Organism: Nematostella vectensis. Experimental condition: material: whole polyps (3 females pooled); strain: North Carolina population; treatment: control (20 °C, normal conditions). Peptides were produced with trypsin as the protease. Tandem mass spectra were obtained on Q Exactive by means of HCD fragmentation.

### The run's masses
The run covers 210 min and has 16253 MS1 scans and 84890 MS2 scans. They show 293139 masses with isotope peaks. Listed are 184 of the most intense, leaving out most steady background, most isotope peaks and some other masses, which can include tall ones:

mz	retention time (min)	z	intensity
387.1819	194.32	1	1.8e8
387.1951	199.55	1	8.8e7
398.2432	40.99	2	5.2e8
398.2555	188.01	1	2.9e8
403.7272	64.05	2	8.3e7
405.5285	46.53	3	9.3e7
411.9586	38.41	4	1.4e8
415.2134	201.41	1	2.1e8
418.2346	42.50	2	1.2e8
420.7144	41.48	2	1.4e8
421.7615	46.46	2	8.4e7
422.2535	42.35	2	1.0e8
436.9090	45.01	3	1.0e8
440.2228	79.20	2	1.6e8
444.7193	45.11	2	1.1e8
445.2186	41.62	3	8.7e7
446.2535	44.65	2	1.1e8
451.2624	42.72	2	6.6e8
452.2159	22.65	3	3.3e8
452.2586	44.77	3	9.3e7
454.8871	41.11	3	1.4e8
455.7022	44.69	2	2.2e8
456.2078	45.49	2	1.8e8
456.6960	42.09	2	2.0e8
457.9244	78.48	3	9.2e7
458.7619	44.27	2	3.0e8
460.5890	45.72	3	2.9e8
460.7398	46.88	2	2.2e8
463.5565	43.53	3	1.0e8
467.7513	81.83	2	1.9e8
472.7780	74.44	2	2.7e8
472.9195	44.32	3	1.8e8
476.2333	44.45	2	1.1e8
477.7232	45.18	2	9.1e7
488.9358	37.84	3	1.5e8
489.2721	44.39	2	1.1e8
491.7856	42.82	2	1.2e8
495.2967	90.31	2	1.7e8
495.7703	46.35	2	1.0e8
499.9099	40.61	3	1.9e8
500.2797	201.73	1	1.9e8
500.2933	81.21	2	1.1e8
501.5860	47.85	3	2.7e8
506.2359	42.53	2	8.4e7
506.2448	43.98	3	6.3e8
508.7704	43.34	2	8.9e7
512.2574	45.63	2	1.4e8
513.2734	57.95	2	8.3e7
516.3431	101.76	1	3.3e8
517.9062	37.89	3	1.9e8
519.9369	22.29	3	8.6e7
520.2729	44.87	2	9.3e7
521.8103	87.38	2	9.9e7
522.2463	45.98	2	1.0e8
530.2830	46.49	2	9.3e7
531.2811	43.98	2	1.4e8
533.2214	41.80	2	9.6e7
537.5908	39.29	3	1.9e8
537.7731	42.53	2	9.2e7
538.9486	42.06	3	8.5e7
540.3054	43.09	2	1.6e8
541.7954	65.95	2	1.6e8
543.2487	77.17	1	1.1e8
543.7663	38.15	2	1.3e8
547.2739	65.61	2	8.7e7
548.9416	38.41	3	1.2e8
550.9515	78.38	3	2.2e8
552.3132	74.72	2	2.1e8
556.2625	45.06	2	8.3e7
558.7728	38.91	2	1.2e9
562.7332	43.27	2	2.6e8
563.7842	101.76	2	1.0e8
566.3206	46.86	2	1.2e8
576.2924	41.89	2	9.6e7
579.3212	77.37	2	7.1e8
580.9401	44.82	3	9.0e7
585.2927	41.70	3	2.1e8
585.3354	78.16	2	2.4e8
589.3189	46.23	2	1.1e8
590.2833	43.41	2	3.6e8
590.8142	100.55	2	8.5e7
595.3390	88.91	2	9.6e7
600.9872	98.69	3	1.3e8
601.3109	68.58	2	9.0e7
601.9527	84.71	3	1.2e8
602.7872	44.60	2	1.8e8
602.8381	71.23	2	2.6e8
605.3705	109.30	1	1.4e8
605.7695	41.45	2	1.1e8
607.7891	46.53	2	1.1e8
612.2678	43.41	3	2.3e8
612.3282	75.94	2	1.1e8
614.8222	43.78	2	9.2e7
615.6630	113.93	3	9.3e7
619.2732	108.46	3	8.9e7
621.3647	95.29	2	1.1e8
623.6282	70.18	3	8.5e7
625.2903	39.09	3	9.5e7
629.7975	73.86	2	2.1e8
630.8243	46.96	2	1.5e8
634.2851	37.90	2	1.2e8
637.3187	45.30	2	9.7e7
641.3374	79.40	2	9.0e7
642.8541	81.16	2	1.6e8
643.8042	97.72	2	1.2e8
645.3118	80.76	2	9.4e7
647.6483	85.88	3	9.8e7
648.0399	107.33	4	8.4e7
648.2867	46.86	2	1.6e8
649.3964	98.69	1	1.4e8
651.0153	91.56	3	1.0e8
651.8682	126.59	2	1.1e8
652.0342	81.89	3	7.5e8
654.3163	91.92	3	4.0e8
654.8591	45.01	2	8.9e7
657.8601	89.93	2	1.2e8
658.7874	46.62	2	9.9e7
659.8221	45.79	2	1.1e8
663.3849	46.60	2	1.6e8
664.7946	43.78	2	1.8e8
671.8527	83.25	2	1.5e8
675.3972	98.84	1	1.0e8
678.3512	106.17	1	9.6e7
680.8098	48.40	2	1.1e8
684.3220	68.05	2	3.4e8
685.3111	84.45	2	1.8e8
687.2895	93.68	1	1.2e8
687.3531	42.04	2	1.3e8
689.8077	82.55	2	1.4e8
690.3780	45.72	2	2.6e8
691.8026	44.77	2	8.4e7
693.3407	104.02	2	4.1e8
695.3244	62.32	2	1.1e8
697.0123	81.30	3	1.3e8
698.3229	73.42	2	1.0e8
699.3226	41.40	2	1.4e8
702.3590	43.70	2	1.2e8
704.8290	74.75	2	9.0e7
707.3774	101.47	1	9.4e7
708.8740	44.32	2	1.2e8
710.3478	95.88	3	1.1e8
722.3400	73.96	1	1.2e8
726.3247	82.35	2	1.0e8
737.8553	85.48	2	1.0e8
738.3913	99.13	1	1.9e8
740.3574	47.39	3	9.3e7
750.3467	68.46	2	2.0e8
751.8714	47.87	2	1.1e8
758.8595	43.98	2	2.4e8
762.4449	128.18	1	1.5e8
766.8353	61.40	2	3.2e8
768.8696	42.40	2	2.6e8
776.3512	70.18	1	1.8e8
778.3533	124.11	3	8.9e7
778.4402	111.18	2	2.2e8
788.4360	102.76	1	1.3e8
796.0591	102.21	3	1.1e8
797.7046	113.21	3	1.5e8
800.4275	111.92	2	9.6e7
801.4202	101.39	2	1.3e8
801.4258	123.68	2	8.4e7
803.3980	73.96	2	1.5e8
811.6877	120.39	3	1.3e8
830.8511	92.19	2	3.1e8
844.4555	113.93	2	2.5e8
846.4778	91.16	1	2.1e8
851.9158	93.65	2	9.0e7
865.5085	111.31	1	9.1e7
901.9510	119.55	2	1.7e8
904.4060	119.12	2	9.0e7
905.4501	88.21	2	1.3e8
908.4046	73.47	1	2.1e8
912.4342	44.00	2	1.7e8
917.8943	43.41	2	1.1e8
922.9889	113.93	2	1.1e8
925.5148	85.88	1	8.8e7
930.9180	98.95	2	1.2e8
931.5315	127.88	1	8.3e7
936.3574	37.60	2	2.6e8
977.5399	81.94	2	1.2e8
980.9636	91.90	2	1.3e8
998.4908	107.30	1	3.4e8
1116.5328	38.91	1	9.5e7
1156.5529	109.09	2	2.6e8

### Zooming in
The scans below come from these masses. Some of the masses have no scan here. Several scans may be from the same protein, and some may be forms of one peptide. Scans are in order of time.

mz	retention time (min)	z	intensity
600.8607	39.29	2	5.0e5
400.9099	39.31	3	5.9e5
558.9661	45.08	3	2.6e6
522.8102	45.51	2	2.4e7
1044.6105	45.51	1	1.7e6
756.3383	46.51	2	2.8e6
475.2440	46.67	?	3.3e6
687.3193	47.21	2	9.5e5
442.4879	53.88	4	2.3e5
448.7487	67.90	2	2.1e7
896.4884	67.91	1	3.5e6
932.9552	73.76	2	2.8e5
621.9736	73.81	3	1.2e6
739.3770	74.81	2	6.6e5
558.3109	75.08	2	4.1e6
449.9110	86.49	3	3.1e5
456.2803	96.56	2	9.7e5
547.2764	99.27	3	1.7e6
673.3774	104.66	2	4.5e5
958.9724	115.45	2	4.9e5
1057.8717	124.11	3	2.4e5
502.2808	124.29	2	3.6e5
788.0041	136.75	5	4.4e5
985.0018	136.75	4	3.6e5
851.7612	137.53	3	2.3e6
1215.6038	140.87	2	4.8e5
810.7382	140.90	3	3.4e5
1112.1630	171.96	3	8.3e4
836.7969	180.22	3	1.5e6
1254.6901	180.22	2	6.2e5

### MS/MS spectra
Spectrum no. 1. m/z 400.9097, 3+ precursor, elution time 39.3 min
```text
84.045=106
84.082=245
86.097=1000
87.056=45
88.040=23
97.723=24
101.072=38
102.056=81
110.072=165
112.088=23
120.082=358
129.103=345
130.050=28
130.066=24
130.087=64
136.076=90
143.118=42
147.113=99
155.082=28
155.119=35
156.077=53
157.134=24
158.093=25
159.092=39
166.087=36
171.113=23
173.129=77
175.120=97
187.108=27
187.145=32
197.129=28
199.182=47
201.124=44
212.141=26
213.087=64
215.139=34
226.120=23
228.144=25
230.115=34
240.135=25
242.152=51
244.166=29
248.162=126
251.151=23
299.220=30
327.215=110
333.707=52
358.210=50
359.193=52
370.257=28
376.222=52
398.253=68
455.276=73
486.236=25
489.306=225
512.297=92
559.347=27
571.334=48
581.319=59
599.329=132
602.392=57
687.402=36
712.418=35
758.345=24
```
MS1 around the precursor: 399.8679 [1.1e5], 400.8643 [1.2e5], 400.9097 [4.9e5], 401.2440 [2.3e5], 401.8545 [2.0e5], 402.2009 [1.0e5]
ID: RAVAGGSILQTK, probability 0.99
From: H15 domain-containing protein (NEMVEDRAFT_v1g29793, A7SLB2)
Peak annotations:
immonium Q-NH3	84.045
immonium K-NH3	84.082
immonium L/I	86.097
immonium Q	101.072
immonium R-NH3	112.088
y1-H2O	129.103
y1-NH3	130.087
AV-CO internal	143.118
y1	147.113
AV internal	171.113
SI-CO internal	173.129
SI internal	201.124
b2	228.144
QT internal	230.115
LQ internal	242.152
y2	248.162
a3	299.220
b3	327.215
y3-H2O	358.210
y3-NH3	359.193
a4	370.257
y3	376.222
b4	398.253
b5	455.276
y4	489.306
b6	512.297
a7	571.334
b7-H2O	581.319
b7	599.329
y5	602.392
b8	712.418

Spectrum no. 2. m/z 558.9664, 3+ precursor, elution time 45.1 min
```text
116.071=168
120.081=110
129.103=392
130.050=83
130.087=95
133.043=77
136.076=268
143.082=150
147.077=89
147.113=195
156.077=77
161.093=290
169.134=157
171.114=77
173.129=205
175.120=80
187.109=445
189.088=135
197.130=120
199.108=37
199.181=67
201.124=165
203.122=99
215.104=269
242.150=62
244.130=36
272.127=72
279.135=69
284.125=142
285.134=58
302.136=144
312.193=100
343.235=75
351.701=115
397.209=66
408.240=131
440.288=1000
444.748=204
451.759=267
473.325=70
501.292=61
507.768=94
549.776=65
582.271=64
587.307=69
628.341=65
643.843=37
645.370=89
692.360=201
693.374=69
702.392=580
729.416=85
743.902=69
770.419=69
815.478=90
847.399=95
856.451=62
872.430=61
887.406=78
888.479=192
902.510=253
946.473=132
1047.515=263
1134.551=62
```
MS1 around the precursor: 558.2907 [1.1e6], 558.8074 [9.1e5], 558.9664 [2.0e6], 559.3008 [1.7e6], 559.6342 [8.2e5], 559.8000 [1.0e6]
ID: TSTVDRPVYTDPPVK, probability 0.99
From: Peptidyl-prolyl cis-trans isomerase (NEMVEDRAFT_v1g119994, A7SIW4)
Peak annotations:
y1-H2O	129.103
y1-NH3	130.087
immonium Y	136.076
y1	147.113
a2	161.093
b2	189.088
b3-H2O	272.127
y3	343.235
y4	440.288
y11++	643.843
y12++	693.374
y13++	743.902
b8	856.451

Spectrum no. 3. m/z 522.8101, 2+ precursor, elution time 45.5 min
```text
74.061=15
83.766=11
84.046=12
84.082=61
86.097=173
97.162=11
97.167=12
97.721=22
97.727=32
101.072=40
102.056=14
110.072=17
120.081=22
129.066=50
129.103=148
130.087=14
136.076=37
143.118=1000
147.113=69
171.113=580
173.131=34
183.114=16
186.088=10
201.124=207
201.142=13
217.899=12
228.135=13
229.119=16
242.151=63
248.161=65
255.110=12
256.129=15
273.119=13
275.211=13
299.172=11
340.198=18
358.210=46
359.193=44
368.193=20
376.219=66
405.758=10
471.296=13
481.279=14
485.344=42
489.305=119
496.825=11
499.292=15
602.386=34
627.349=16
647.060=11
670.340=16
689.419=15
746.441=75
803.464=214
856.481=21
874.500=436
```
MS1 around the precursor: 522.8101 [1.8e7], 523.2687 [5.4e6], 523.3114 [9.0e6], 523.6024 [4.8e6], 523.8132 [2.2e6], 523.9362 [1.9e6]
Relative to scan 1, the neutral mass is about 156.10 Da lighter. Recurring here: that scan's y1, y2, y3, y4 and y5. Moved by the same mass: scan 1's b3 to 171.113 (b2 here), b4 to 242.151 (b3 here), b5 to 299.172 (b4 here).
ID: AVAGGSILQTK, probability 0.99
From: H15 domain-containing protein (NEMVEDRAFT_v1g29793, A7SLB2)
Peak annotations:
immonium T	74.061
immonium Q-NH3	84.046
immonium K-NH3	84.082
immonium L/I	86.097
immonium Q	101.072
AG internal	129.066
y1-H2O	129.103
y1-NH3	130.087
a2	143.118
y1	147.113
b2	171.113
SI-CO internal	173.131
SI-H2O internal	183.114
AGG internal	186.088
SI internal	201.124
VAG internal	228.135
b3	242.151
y2	248.161
AGGS internal	273.119
b4	299.172
y3-H2O	358.210
y3-NH3	359.193
y3	376.219
y4-H2O	471.296
y4	489.305
y5	602.386
y6	689.419
y7	746.441
y8	803.464
y9	874.500

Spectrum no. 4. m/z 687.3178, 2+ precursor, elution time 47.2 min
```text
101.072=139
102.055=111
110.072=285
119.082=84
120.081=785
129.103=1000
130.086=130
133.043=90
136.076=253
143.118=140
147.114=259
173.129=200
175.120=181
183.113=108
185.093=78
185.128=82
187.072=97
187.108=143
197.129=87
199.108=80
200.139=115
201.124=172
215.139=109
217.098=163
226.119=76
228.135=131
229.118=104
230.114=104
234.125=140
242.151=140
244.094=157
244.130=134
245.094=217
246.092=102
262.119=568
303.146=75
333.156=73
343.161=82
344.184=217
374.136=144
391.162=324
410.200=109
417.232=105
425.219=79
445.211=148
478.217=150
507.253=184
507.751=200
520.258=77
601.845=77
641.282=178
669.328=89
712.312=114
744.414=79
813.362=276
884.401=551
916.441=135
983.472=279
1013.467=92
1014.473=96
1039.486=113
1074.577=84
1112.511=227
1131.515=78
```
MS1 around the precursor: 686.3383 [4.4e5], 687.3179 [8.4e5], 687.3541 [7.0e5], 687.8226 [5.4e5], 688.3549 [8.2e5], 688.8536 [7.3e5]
ID: FNEVATAYSEDK, probability 0.99
From: Peptidyl-prolyl cis-trans isomerase (NEMVEDRAFT_v1g119994, A7SIW4)
Peak annotations:
immonium E	102.055
immonium F	120.081
y1-H2O	129.103
y1-NH3	130.086
immonium Y	136.076
y1	147.114
EV-CO internal	201.124
EV internal	229.118
a2	234.125
NE internal	244.094
y2-H2O	244.130
b2-NH3	245.094
b2	262.119
NEV internal	343.161
b3-NH3	374.136
b3	391.162
y4	478.217
y5	641.282
y6	712.312
y7	813.362
y8	884.401
y9	983.472

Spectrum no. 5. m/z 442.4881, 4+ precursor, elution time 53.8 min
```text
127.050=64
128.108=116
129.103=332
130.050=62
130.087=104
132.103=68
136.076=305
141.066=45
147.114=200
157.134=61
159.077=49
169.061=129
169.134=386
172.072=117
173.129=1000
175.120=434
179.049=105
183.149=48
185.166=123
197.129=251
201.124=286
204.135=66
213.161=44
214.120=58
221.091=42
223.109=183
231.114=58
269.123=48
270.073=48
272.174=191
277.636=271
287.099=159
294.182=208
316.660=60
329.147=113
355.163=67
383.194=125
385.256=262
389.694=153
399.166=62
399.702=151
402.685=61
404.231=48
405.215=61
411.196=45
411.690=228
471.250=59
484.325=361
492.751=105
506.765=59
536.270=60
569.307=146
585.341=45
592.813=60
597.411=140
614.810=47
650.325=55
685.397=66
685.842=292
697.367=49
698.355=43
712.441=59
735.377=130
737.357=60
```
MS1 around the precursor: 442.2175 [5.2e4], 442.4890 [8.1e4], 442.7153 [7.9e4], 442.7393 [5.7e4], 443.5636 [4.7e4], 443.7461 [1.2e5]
ID: SIPVADISSVTNRHDR, probability 0.99
From: 3-hydroxyacyl-CoA dehydrogenase (NEMVEDRAFT_v1g200530, A7RQC1)
Peak annotations:
a2	173.129
y1	175.120
b2	201.124
PVAD internal	383.194
y6++	399.702
y8++	492.751
y9++	536.270
y10++	592.813
y11++	650.325
y12++	685.842
y13++	735.377

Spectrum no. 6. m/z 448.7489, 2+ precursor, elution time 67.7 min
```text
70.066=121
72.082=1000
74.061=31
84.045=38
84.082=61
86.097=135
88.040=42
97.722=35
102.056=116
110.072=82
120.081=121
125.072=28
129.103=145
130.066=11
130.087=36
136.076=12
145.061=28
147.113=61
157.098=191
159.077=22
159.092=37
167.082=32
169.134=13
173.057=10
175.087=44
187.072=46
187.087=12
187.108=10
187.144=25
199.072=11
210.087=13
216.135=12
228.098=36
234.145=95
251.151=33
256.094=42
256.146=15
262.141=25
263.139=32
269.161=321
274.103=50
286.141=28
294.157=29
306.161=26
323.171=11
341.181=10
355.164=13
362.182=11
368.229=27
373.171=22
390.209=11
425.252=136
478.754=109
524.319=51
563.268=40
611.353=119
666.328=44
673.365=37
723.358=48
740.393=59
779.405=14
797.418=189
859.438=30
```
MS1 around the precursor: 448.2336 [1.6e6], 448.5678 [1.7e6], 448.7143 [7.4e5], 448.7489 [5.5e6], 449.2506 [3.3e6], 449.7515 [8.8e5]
ID: VGESVGVHL, probability 0.99
From: H15 domain-containing protein (NEMVEDRAFT_v1g29793, A7SLB2)
Peak annotations:
immonium V	72.082
immonium E-H2O	84.045
immonium L/I	86.097
immonium E	102.056
immonium H	110.072
a2	129.103
b2	157.098
GE-CO internal	159.077
GE internal	187.072
SV internal	187.108
y2-H2O	251.151
GES-H2O internal	256.094
y2	269.161
GES internal	274.103
b3	286.141
GVH internal	294.157
b4-H2O	355.164
y3	368.229
b4	373.171
y8-H2O++	390.209
y4	425.252
y5	524.319
y6	611.353
y7	740.393
y8-H2O	779.405
y8	797.418

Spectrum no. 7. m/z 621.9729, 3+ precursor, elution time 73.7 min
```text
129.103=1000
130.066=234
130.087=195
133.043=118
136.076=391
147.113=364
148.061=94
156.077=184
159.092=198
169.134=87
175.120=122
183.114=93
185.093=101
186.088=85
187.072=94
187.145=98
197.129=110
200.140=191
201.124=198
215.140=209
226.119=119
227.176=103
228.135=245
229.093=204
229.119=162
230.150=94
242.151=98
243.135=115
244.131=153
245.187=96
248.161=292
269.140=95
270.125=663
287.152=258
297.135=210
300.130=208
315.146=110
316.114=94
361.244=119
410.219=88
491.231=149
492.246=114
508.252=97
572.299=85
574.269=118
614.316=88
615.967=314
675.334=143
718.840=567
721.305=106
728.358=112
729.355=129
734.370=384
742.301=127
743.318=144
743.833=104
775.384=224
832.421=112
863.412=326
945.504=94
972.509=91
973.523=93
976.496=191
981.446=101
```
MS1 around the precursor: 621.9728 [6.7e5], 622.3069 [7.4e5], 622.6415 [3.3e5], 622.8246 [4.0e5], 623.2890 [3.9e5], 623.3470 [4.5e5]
ID: QWIGC[Carbamidomethyl]DKLEGSNDITK, probability 0.99
From: AMP deaminase (NEMVEDRAFT_v1g188407, A7SD62)
Peak annotations:
y1-H2O	129.103
y1-NH3	130.087
immonium C(cam)	133.043
y1	147.113
immonium W	159.092
y2-H2O	230.150
y2	248.161
a2	287.152
b2-H2O	297.135
b2	315.146
y3	361.244
b3-H2O	410.219
b8-H2O++	492.246
y5-H2O	572.299
precursor-H2O+++	615.967
y13++	718.840
y7	734.370
b6-H2O	742.301
y14++	775.384
y8	863.412
y9	976.496

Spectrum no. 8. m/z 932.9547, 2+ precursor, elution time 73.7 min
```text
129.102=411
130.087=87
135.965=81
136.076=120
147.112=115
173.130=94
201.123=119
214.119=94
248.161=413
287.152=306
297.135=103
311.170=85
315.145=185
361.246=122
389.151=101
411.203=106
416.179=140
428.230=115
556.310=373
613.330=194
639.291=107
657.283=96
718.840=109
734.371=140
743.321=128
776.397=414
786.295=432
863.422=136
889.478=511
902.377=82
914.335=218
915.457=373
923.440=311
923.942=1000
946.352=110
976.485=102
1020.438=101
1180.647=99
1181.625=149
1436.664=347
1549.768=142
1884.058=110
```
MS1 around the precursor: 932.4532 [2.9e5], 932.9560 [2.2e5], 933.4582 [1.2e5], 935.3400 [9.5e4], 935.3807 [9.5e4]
ID: QWIGC[Carbamidomethyl]DKLEGSNDITK picked at isotope +1, probability 0.99
From: AMP deaminase (NEMVEDRAFT_v1g188407, A7SD62)
Peak annotations:
y1-H2O	129.102
y1-NH3	130.087
y1	147.112
y2	248.161
a2	287.152
b2-H2O	297.135
b2	315.145
y3	361.246
b3-NH3	411.203
b3	428.230
y13++	718.840
y7	734.371
b13-H2O++	743.321
y8	863.422
precursor-H2O++	923.440
precursor-NH3++	923.942
y9	976.485
y13	1436.664
y14	1549.768

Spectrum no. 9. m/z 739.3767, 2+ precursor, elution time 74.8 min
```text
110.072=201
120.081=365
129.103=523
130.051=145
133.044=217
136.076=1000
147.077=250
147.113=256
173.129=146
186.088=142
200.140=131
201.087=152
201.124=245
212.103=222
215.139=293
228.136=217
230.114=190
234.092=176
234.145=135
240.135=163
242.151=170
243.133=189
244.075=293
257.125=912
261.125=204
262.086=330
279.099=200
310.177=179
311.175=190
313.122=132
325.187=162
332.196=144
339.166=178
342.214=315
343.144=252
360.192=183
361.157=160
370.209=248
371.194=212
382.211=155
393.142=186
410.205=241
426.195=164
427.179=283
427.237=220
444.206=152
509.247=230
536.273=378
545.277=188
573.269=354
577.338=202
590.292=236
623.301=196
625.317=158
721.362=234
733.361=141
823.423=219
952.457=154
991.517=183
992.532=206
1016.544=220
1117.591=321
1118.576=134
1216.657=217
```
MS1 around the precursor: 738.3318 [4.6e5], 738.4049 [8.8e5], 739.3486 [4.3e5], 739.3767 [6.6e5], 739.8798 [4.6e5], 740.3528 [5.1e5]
ID: C[Carbamidomethyl]TVTGTVDQIANAK, probability 0.90
From: Tudor domain-containing protein (NEMVEDRAFT_v1g214512, A7SMF2)
Peak annotations:
y1-H2O	129.103
a1	133.044
y1	147.113
y2-H2O	200.140
y2-NH3	201.124
a2	234.092
b2-H2O	244.075
ANA internal	257.125
b2	262.086
y3	332.196
b3-H2O	343.144
b3	361.157
IANA internal	370.209
y10	1016.544
y11	1117.591
y12	1216.657

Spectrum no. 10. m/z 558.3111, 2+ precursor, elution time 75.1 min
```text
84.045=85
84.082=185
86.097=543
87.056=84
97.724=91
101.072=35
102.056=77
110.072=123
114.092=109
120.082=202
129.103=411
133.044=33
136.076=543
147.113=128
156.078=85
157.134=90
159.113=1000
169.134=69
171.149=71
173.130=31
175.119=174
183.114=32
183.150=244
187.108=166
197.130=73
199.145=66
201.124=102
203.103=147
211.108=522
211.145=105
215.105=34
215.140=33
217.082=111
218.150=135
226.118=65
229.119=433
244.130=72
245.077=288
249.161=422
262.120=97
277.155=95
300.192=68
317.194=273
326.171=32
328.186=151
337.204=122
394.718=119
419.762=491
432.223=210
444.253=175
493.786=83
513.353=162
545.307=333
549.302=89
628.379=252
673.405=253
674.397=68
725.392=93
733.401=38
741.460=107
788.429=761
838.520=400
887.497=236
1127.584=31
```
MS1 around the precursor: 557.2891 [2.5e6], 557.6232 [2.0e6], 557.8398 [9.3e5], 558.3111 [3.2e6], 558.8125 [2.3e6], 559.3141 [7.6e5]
ID: [Acetyl]-SVVDKLDAAR, probability 0.99
From: ENTH domain-containing protein (NEMVEDRAFT_v1g129318, A7SS14)
Peak annotations:
immonium K-NH3	84.082
immonium L/I	86.097
a1	102.056
VV-CO internal	171.149
y1	175.119
VD-CO internal	187.108
VV internal	199.145
a2	201.124
b2-H2O	211.108
VD internal	215.105
b2	229.119
DK internal	244.130
b5-H2O++	277.155
a3	300.192
y3	317.194
b3	328.186
y6++	337.204
y7++	394.718
y4	432.223
y8++	444.253
y9++	493.786
y5	545.307
precursor-H2O++	549.302
y6	673.405
y7	788.429
y8	887.497

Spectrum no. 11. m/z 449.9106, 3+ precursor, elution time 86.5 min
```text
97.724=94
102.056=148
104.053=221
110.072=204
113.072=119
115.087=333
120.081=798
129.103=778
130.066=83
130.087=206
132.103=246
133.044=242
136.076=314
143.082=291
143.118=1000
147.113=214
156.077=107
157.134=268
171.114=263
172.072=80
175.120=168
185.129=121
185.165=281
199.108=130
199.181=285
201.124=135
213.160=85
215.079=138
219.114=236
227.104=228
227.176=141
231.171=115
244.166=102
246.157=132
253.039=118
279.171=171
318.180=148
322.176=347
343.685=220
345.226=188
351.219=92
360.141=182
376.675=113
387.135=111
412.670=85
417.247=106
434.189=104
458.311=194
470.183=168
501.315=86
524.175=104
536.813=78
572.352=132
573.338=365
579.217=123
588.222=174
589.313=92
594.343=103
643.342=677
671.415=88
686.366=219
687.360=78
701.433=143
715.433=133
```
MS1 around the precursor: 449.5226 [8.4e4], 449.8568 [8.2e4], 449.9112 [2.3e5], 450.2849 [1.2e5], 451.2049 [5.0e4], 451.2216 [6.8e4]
ID: C[Carbamidomethyl]PEFIKDLVAR, probability 0.99
From: 3-hydroxyacyl-CoA dehydrogenase (NEMVEDRAFT_v1g200530, A7RQC1)
Peak annotations:
immonium E	102.056
immonium F	120.081
a1	133.044
y1	175.120
y2	246.157
y3	345.226
y6++	351.219
b3	387.135
y4	458.311
y9-H2O++	536.813
y5	573.338
y10++	594.343
y6	701.433

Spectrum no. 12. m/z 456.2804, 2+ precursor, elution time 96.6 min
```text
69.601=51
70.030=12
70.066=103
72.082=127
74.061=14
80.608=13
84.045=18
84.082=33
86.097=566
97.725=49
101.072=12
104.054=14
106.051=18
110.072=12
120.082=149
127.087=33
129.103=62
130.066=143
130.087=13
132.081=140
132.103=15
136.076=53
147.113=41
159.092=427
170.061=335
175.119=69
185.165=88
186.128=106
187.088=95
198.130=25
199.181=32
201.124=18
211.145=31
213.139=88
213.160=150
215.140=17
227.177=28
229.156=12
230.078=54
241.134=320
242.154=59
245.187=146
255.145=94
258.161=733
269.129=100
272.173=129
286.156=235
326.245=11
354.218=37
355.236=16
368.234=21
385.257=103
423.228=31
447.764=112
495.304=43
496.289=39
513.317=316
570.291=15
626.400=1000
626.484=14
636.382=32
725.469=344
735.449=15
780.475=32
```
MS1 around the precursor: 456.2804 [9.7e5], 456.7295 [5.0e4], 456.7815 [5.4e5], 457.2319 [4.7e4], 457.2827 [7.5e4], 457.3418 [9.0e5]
ID: WVIQIPR, probability 0.99
From: AMP deaminase (NEMVEDRAFT_v1g188407, A7SD62)
Peak annotations:
immonium P	70.066
immonium V	72.082
immonium Q-NH3	84.045
immonium L/I	86.097
immonium Q	101.072
immonium W	159.092
y1	175.119
VI-CO internal	185.165
IP internal	211.145
VI internal	213.160
y2-NH3	255.145
a2	258.161
y2	272.173
b2	286.156
IQI internal	355.236
y3-NH3	368.234
y3	385.257
precursor-NH3++	447.764
y4-H2O	495.304
y4-NH3	496.289
y4	513.317
y5	626.400
y6	725.469

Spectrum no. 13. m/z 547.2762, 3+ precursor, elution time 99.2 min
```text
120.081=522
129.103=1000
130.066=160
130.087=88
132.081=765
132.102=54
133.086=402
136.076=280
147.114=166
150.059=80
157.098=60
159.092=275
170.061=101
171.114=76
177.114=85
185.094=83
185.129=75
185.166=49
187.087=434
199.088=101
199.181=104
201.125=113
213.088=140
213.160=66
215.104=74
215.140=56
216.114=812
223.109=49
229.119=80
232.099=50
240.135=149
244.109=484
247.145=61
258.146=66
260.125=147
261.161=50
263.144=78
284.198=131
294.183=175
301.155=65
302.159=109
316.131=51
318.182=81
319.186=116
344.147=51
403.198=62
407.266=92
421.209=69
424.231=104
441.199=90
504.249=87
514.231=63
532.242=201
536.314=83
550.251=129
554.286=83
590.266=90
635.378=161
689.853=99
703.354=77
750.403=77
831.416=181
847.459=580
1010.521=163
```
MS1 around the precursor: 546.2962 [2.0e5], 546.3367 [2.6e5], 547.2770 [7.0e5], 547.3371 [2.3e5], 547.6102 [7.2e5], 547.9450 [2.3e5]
ID: GWEEKYPDVELFK, probability 0.99
From: 3-hydroxyacyl-CoA dehydrogenase (NEMVEDRAFT_v1g200530, A7RQC1)
Peak annotations:
immonium F	120.081
y1-H2O	129.103
y1-NH3	130.087
immonium Y	136.076
y1	147.114
immonium W	159.092
a2	216.114
b2	244.109
y2	294.183
DVE internal	344.147
EKY-H2O internal	403.198
y3	407.266
EKY internal	421.209
y7++	424.231
PDVE internal	441.199
KYPD internal	504.249
y4	536.314
EEKY internal	550.251
PDVEL internal	554.286
y5	635.378
y11-H2O++	689.853
y6	750.403
y7	847.459
y8	1010.521

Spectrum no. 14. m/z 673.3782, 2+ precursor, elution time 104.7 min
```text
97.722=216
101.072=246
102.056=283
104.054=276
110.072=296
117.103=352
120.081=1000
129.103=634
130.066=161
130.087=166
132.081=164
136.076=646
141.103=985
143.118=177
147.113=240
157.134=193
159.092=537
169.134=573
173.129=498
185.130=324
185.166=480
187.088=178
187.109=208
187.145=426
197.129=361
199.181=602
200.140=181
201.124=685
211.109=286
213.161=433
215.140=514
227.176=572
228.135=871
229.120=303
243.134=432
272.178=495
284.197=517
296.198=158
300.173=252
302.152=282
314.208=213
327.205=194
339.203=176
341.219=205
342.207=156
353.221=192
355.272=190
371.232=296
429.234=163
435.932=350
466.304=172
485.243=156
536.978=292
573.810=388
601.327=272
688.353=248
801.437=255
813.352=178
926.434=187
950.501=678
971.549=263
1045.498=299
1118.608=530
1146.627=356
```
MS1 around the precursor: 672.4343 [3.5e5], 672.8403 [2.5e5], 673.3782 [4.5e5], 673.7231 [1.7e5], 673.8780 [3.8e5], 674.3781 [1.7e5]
ID: VQFGILSPDEIK, probability 0.99
From: DNA-directed RNA polymerase subunit (NEMVEDRAFT_v1g229643, A7S8F9)
Peak annotations:
immonium Q	101.072
immonium E	102.056
immonium F	120.081
y1-H2O	129.103
y1-NH3	130.087
y1	147.113
a2	200.140
b2-NH3	211.109
b2	228.135
GIL internal	284.197
ILS-H2O internal	296.198
ILS internal	314.208
y3-H2O	371.232
y5	601.327
y6	688.353
y7	801.437
y9	971.549
y10	1118.608

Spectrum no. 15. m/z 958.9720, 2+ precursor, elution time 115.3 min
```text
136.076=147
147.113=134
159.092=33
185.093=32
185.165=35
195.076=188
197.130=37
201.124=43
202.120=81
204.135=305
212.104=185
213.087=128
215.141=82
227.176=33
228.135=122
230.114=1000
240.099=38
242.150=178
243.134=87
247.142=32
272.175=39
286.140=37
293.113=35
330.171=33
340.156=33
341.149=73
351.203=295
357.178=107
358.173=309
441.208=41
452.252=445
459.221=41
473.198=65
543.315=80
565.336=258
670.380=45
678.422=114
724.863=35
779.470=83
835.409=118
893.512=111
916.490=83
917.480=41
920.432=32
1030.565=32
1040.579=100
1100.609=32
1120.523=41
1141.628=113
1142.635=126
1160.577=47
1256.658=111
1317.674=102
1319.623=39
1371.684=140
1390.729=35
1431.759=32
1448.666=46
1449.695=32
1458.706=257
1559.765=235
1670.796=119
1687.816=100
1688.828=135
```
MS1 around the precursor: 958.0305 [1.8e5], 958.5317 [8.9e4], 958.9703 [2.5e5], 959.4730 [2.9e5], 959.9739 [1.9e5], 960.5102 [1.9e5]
ID: TQQTSDDTFNTLLTFGK, probability 0.99
From: 3-hydroxyacyl-CoA dehydrogenase (NEMVEDRAFT_v1g200530, A7RQC1)
Peak annotations:
y1	147.113
TL-H2O internal	197.130
a2	202.120
y2	204.135
b2-H2O	212.104
b2-NH3	213.087
TL internal	215.141
LL internal	227.176
b2	230.114
b3-NH3	341.149
y3	351.203
b3	358.173
b4-H2O	441.208
y4	452.252
b4	459.221
y5	565.336
y6	678.422
y7	779.470
y15-H2O++	835.409
y8	893.512
y9	1040.579
y10	1141.628
y10 iso1	1142.635
y11	1256.658
y12	1371.684
b13-NH3	1448.666
y13	1458.706
y14	1559.765
y15-NH3	1670.796
y15	1687.816
y15 iso1	1688.828

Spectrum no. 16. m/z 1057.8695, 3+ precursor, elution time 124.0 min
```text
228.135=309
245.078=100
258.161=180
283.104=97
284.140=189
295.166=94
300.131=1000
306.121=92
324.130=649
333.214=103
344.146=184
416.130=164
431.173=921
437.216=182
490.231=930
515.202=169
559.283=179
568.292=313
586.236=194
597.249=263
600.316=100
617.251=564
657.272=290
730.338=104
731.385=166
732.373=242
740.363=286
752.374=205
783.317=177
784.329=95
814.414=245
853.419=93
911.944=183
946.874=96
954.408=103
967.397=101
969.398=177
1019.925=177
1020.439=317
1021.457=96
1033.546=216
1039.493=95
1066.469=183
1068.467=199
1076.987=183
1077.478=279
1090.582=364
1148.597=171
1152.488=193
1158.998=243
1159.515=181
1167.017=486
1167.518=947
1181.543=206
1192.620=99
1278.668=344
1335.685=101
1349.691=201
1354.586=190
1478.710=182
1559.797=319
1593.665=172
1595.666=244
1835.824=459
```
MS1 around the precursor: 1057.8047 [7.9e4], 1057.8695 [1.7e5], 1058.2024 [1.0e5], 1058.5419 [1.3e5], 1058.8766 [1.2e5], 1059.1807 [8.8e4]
ID: GHGAQELDKLVSDLTEEASTGSADSIVQSVK, probability 0.90
From: Tudor domain-containing protein (NEMVEDRAFT_v1g214512, A7SMF2)
Peak annotations:
y3	333.214
b14++	732.373
b17++	911.944
y10	1033.546
y11	1090.582
b11	1148.597
y13	1278.668
y14	1349.691
y15	1478.710

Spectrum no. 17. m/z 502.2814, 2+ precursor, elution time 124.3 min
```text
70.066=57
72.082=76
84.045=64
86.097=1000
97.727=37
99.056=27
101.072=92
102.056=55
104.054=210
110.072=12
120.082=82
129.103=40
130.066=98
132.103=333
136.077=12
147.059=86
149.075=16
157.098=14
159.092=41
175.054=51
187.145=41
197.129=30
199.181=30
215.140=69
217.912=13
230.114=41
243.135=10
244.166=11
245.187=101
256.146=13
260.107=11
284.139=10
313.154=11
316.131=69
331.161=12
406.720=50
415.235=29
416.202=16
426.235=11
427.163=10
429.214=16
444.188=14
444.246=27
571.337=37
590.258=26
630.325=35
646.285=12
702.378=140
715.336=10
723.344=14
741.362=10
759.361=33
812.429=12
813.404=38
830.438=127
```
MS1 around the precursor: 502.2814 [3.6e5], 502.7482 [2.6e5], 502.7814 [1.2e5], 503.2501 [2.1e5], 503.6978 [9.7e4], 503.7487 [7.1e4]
ID: TQTENGKIL, probability 0.25
From: C2H2-type domain-containing protein (NEMVEDRAFT_v1g230810, A7SS19), if the peptide is right
Peak annotations:
immonium E-H2O	84.045
immonium L/I	86.097
immonium Q	101.072
immonium E	102.056
y1	132.103
b2	230.114
y2	245.187
b3-H2O	313.154
b3	331.161
b7-H2O	741.362
b7	759.361

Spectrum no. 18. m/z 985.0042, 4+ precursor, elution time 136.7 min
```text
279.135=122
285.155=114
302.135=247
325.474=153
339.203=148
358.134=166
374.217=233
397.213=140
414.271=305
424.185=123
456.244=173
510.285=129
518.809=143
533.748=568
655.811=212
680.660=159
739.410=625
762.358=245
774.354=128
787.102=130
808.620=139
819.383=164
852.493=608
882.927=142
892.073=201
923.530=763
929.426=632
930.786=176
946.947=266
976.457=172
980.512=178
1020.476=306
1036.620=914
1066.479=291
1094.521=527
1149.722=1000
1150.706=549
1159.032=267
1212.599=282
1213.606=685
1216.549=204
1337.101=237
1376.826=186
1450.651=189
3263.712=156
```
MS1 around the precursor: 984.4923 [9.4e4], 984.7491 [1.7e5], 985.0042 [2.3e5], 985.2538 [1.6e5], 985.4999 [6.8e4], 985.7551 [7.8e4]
ID: NRPSNC[Carbamidomethyl]TVHPFPDLQEFFEDQNILLALSTHGPIK picked at isotope +2, probability 0.90
From: AMP deaminase (NEMVEDRAFT_v1g188407, A7SD62)
Peak annotations:
DQN internal	358.134
y4	414.271
EFF internal	424.185
y10++	518.809
b9++	533.748
b11++	655.811
b17+++	680.660
y7	739.410
y8	852.493
y9	923.530
b8	929.426
b16++	946.947
b17++	1020.476
y10	1036.620
b9	1066.479
y11	1149.722
b22++	1337.101
y13	1376.826

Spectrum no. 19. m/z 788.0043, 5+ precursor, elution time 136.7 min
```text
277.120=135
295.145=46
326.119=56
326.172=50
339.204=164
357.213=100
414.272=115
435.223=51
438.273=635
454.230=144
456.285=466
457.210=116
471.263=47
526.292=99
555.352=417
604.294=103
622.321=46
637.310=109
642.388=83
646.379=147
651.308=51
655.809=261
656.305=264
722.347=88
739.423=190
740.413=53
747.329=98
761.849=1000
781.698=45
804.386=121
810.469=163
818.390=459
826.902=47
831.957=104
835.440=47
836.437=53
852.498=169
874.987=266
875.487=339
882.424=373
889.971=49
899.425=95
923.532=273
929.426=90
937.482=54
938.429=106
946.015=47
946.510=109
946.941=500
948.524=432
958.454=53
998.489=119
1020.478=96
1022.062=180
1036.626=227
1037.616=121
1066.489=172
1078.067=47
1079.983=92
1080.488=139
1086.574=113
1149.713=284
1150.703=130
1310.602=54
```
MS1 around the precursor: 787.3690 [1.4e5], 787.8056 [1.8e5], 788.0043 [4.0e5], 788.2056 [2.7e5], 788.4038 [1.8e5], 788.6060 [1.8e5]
ID: NRPSNC[Carbamidomethyl]TVHPFPDLQEFFEDQNILLALSTHGPIK picked at isotope +1, probability 0.90
From: AMP deaminase (NEMVEDRAFT_v1g188407, A7SD62)
Peak annotations:
EF internal	277.120
FF internal	295.145
PDL internal	326.172
y4	414.272
PDLQ internal	454.230
PFPD internal	457.210
b11++	655.809
b11++ iso1	656.305
y7	739.423
b13++	761.849
y15++	810.469
b14++	818.390
y8	852.498
y16++	874.987
y16++ iso1	875.487
b15++	882.424
y9	923.532
b8	929.426
b16-NH3++	938.429
b16++	946.941
y17++	948.524
b17++	1020.478
y18++	1022.062
y10	1036.626
b9	1066.489
y19-NH3++	1078.067
y19++	1086.574
y11	1149.713
b11	1310.602

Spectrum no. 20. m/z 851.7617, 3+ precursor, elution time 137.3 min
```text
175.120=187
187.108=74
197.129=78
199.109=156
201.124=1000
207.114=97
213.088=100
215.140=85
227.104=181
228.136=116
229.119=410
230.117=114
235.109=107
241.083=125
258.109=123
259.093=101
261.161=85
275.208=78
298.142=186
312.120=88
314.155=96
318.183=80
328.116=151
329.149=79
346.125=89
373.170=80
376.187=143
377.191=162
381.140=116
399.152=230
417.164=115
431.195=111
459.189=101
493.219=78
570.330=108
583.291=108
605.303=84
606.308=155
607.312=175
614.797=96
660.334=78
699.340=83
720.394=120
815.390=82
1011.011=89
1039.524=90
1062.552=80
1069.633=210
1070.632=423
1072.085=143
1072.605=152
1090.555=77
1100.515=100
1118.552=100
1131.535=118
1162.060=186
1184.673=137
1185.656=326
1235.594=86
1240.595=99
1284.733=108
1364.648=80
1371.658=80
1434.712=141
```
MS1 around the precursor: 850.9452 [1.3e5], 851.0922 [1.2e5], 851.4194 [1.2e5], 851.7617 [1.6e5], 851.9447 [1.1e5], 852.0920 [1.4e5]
ID: DLSGSATALQ[Deamidated]ELEGEFNKLQEDR picked at isotope +2, probability 0.45 or DLSGSATALQELEGEFNKLQEDR picked at isotope +3, probability 0.40
Either deamidation, or the instrument picked a heavier isotope.
From: DNA-directed RNA polymerase subunit (NEMVEDRAFT_v1g229643, A7S8F9)
Peak annotations, taking the likeliest candidate:
y1	175.120
a2	201.124
b2	229.119
b3-H2O	298.142
b4	373.170
y5	660.334
y17++	1011.011
y20++	1118.552
b21++	1131.535
y21++	1162.060
y10	1235.594
y11	1364.648

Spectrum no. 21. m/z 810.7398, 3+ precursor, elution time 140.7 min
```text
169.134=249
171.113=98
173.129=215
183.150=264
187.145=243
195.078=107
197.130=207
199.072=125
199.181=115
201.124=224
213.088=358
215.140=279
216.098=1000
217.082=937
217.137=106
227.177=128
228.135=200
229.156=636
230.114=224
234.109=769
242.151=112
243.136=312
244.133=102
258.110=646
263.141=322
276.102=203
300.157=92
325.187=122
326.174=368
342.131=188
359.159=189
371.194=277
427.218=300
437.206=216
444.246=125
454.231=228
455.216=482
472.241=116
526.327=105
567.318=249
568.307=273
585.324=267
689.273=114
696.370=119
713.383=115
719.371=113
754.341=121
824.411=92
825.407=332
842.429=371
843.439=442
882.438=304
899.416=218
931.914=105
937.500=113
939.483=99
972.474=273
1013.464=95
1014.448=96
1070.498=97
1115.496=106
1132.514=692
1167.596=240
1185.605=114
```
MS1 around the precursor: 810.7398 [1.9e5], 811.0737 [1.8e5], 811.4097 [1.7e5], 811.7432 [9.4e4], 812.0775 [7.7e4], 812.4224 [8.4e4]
ID: QETLLQELETIC[Carbamidomethyl]EGARDPINT, probability 0.99
From: AMP deaminase (NEMVEDRAFT_v1g188407, A7SD62)
Peak annotations:
TL-CO internal	187.145
TL-H2O internal	197.130
LL-CO internal	199.181
DP internal	213.088
TL internal	215.140
y2-H2O	216.098
y2-NH3	217.082
LL internal	227.177
IN internal	228.135
a2	230.114
y2	234.109
LQ internal	242.151
EL internal	243.136
b2	258.110
PIN internal	325.187
DPI internal	326.174
b3-NH3	342.131
b3	359.159
LQE internal	371.194
y4-NH3	427.218
y4	444.246
b4-H2O	454.231
b4-NH3	455.216
b4	472.241
b5-H2O	567.318
b5-NH3	568.307
b5	585.324
b6	713.383
b7-H2O	824.411
b7-NH3	825.407
b7	842.429
y8	843.439
b8-H2O	937.500
y9	972.474
y10-NH3	1115.496
y10	1132.514
b10-H2O	1167.596
b10	1185.605

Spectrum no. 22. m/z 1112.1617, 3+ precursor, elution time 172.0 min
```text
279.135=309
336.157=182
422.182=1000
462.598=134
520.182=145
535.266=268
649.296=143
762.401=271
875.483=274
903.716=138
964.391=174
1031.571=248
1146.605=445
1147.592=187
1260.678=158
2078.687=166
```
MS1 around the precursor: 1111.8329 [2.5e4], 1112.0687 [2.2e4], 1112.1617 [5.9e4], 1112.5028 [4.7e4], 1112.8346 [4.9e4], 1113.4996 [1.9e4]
ID: ESPFDC[Carbamidomethyl]EVQGDC[Carbamidomethyl]GYAVEMIDGVIQVISC[Carbamidomethyl]R picked at isotope +1, probability 0.50 or ESPFDC[Carbamidomethyl]EVQ[Deamidated]GDC[Carbamidomethyl]GYAVEMIDGVIQVISC[Carbamidomethyl]R, probability 0.05
Either deamidation, or the instrument picked a heavier isotope.
From: AMP deaminase (NEMVEDRAFT_v1g188407, A7SD62), if the peptide is right
Peak annotations, taking the likeliest candidate:
y3	422.182
y4	535.266
y6	762.401
y7	875.483
b8	964.391
y9	1031.571
y10	1146.605

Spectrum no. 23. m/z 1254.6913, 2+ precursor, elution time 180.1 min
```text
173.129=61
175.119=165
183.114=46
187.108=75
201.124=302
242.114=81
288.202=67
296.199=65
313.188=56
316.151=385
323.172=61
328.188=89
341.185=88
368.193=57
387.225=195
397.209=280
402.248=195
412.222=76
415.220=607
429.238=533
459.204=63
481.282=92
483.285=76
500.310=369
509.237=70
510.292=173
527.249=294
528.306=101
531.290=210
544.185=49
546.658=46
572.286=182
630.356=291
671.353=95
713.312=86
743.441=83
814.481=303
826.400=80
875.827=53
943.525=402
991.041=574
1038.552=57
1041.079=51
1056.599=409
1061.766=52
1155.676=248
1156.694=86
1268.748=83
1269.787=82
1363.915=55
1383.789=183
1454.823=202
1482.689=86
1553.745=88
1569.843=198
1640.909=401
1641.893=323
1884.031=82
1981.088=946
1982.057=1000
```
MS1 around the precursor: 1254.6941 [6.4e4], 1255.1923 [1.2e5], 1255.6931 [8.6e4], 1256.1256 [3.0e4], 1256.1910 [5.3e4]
ID: ISLDVPGSVADADLVIEAIVENLR, probability 0.99
From: 3-hydroxyacyl-CoA dehydrogenase (NEMVEDRAFT_v1g200530, A7RQC1)
Peak annotations:
a2	173.129
y1	175.119
b2-H2O	183.114
SV internal	187.108
b2	201.124
PGS internal	242.114
y2	288.202
b3-H2O	296.199
SLD internal	316.151
LDV internal	328.188
VPGS internal	341.185
y3	402.248
PGSVA internal	412.222
SLDV internal	415.220
b4	429.238
a5	500.310
b5-H2O	510.292
PGSVAD internal	527.249
b5	528.306
y4	531.290
y5	630.356
y6	743.441
y7	814.481
y8	943.525
y19++	991.041
y9	1056.599
y10	1155.676
y11	1268.748
y12	1383.789
y13	1454.823
y14	1569.843
y15	1640.909
y18	1884.031
y19	1981.088

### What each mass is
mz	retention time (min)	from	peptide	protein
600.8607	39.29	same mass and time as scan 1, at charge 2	RAVAGGSILQTK	H15 domain-containing protein (A7SLB2)
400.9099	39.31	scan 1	RAVAGGSILQTK	H15 domain-containing protein (A7SLB2)
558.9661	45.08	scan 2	TSTVDRPVYTDPPVK	Peptidyl-prolyl cis-trans isomerase (A7SIW4)
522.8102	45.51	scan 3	AVAGGSILQTK	H15 domain-containing protein (A7SLB2)
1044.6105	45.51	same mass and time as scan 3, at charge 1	AVAGGSILQTK	H15 domain-containing protein (A7SLB2)
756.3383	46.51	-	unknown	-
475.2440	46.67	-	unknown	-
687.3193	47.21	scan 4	FNEVATAYSEDK	Peptidyl-prolyl cis-trans isomerase (A7SIW4)
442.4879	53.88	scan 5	SIPVADISSVTNRHDR	3-hydroxyacyl-CoA dehydrogenase (A7RQC1)
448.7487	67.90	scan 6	VGESVGVHL	H15 domain-containing protein (A7SLB2)
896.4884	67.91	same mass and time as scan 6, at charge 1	VGESVGVHL	H15 domain-containing protein (A7SLB2)
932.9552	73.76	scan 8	QWIGC[Carbamidomethyl]DKLEGSNDITK picked at isotope +1	AMP deaminase (A7SD62)
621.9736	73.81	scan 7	QWIGC[Carbamidomethyl]DKLEGSNDITK	AMP deaminase (A7SD62)
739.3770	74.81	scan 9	C[Carbamidomethyl]TVTGTVDQIANAK	Tudor domain-containing protein (A7SMF2)
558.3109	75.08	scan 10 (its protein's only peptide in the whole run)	[Acetyl]-SVVDKLDAAR	ENTH domain-containing protein (A7SS14) (rests on one peptide)
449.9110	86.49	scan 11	C[Carbamidomethyl]PEFIKDLVAR	3-hydroxyacyl-CoA dehydrogenase (A7RQC1)
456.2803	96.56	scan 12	WVIQIPR	AMP deaminase (A7SD62)
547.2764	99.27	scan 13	GWEEKYPDVELFK	3-hydroxyacyl-CoA dehydrogenase (A7RQC1)
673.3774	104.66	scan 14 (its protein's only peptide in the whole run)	VQFGILSPDEIK	DNA-directed RNA polymerase subunit (A7S8F9) (rests on one peptide)
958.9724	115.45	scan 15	TQQTSDDTFNTLLTFGK	3-hydroxyacyl-CoA dehydrogenase (A7RQC1)
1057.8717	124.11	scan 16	GHGAQELDKLVSDLTEEASTGSADSIVQSVK	Tudor domain-containing protein (A7SMF2)
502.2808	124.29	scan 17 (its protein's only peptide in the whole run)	TQTENGKIL (only a guess)	C2H2-type domain-containing protein (A7SS19), if the peptide is right (rests on one peptide)
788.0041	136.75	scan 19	NRPSNC[Carbamidomethyl]TVHPFPDLQEFFEDQNILLALSTHGPIK picked at isotope +1	AMP deaminase (A7SD62)
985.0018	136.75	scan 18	NRPSNC[Carbamidomethyl]TVHPFPDLQEFFEDQNILLALSTHGPIK picked at isotope +2	AMP deaminase (A7SD62)
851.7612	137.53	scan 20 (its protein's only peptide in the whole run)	DLSGSATALQ[Deamidated]ELEGEFNKLQEDR picked at isotope +2 (uncertain)	DNA-directed RNA polymerase subunit (A7S8F9) (rests on one peptide)
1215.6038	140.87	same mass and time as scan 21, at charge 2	QETLLQELETIC[Carbamidomethyl]EGARDPINT	AMP deaminase (A7SD62)
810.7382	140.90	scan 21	QETLLQELETIC[Carbamidomethyl]EGARDPINT	AMP deaminase (A7SD62)
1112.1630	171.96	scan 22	ESPFDC[Carbamidomethyl]EVQGDC[Carbamidomethyl]GYAVEMIDGVIQVISC[Carbamidomethyl]R picked at isotope +1 (uncertain)	AMP deaminase (A7SD62), if the peptide is right
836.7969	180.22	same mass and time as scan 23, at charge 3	ISLDVPGSVADADLVIEAIVENLR	3-hydroxyacyl-CoA dehydrogenase (A7RQC1)
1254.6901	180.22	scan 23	ISLDVPGSVADADLVIEAIVENLR	3-hydroxyacyl-CoA dehydrogenase (A7RQC1)

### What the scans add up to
- Scans 1, 3 and 6: 3 peptides of H15 domain-containing protein (NEMVEDRAFT_v1g29793, A7SLB2). These scans cover residues 41-49 and 55-66 of its 78 residues.
- Scans 2 and 4: 2 peptides of Peptidyl-prolyl cis-trans isomerase (NEMVEDRAFT_v1g119994, A7SIW4). These scans cover residues 41-52 and 80-94 of its 108 residues.
- Scans 5, 11, 13, 15 and 23: 5 peptides of 3-hydroxyacyl-CoA dehydrogenase (NEMVEDRAFT_v1g200530, A7RQC1). These scans cover residues 118-141, 166-181, 202-218 and 292-315 of its 335 residues.
- Scans 7, 8, 12, 18, 19 and 21: 4 peptides of AMP deaminase (NEMVEDRAFT_v1g188407, A7SD62). These scans cover residues 81-114, 312-318, 542-557 and 569-589 of its 589 residues. Scan 22 may belong here too.
- Scans 9 and 16: 2 peptides of Tudor domain-containing protein (NEMVEDRAFT_v1g214512, A7SMF2). These scans cover residues 199-212 and 287-317 of its 945 residues.
- Scans 14 and 20: 2 peptides of DNA-directed RNA polymerase subunit (NEMVEDRAFT_v1g229643, A7S8F9). These scans cover residues 17-28 and 937-959 of its 1929 residues.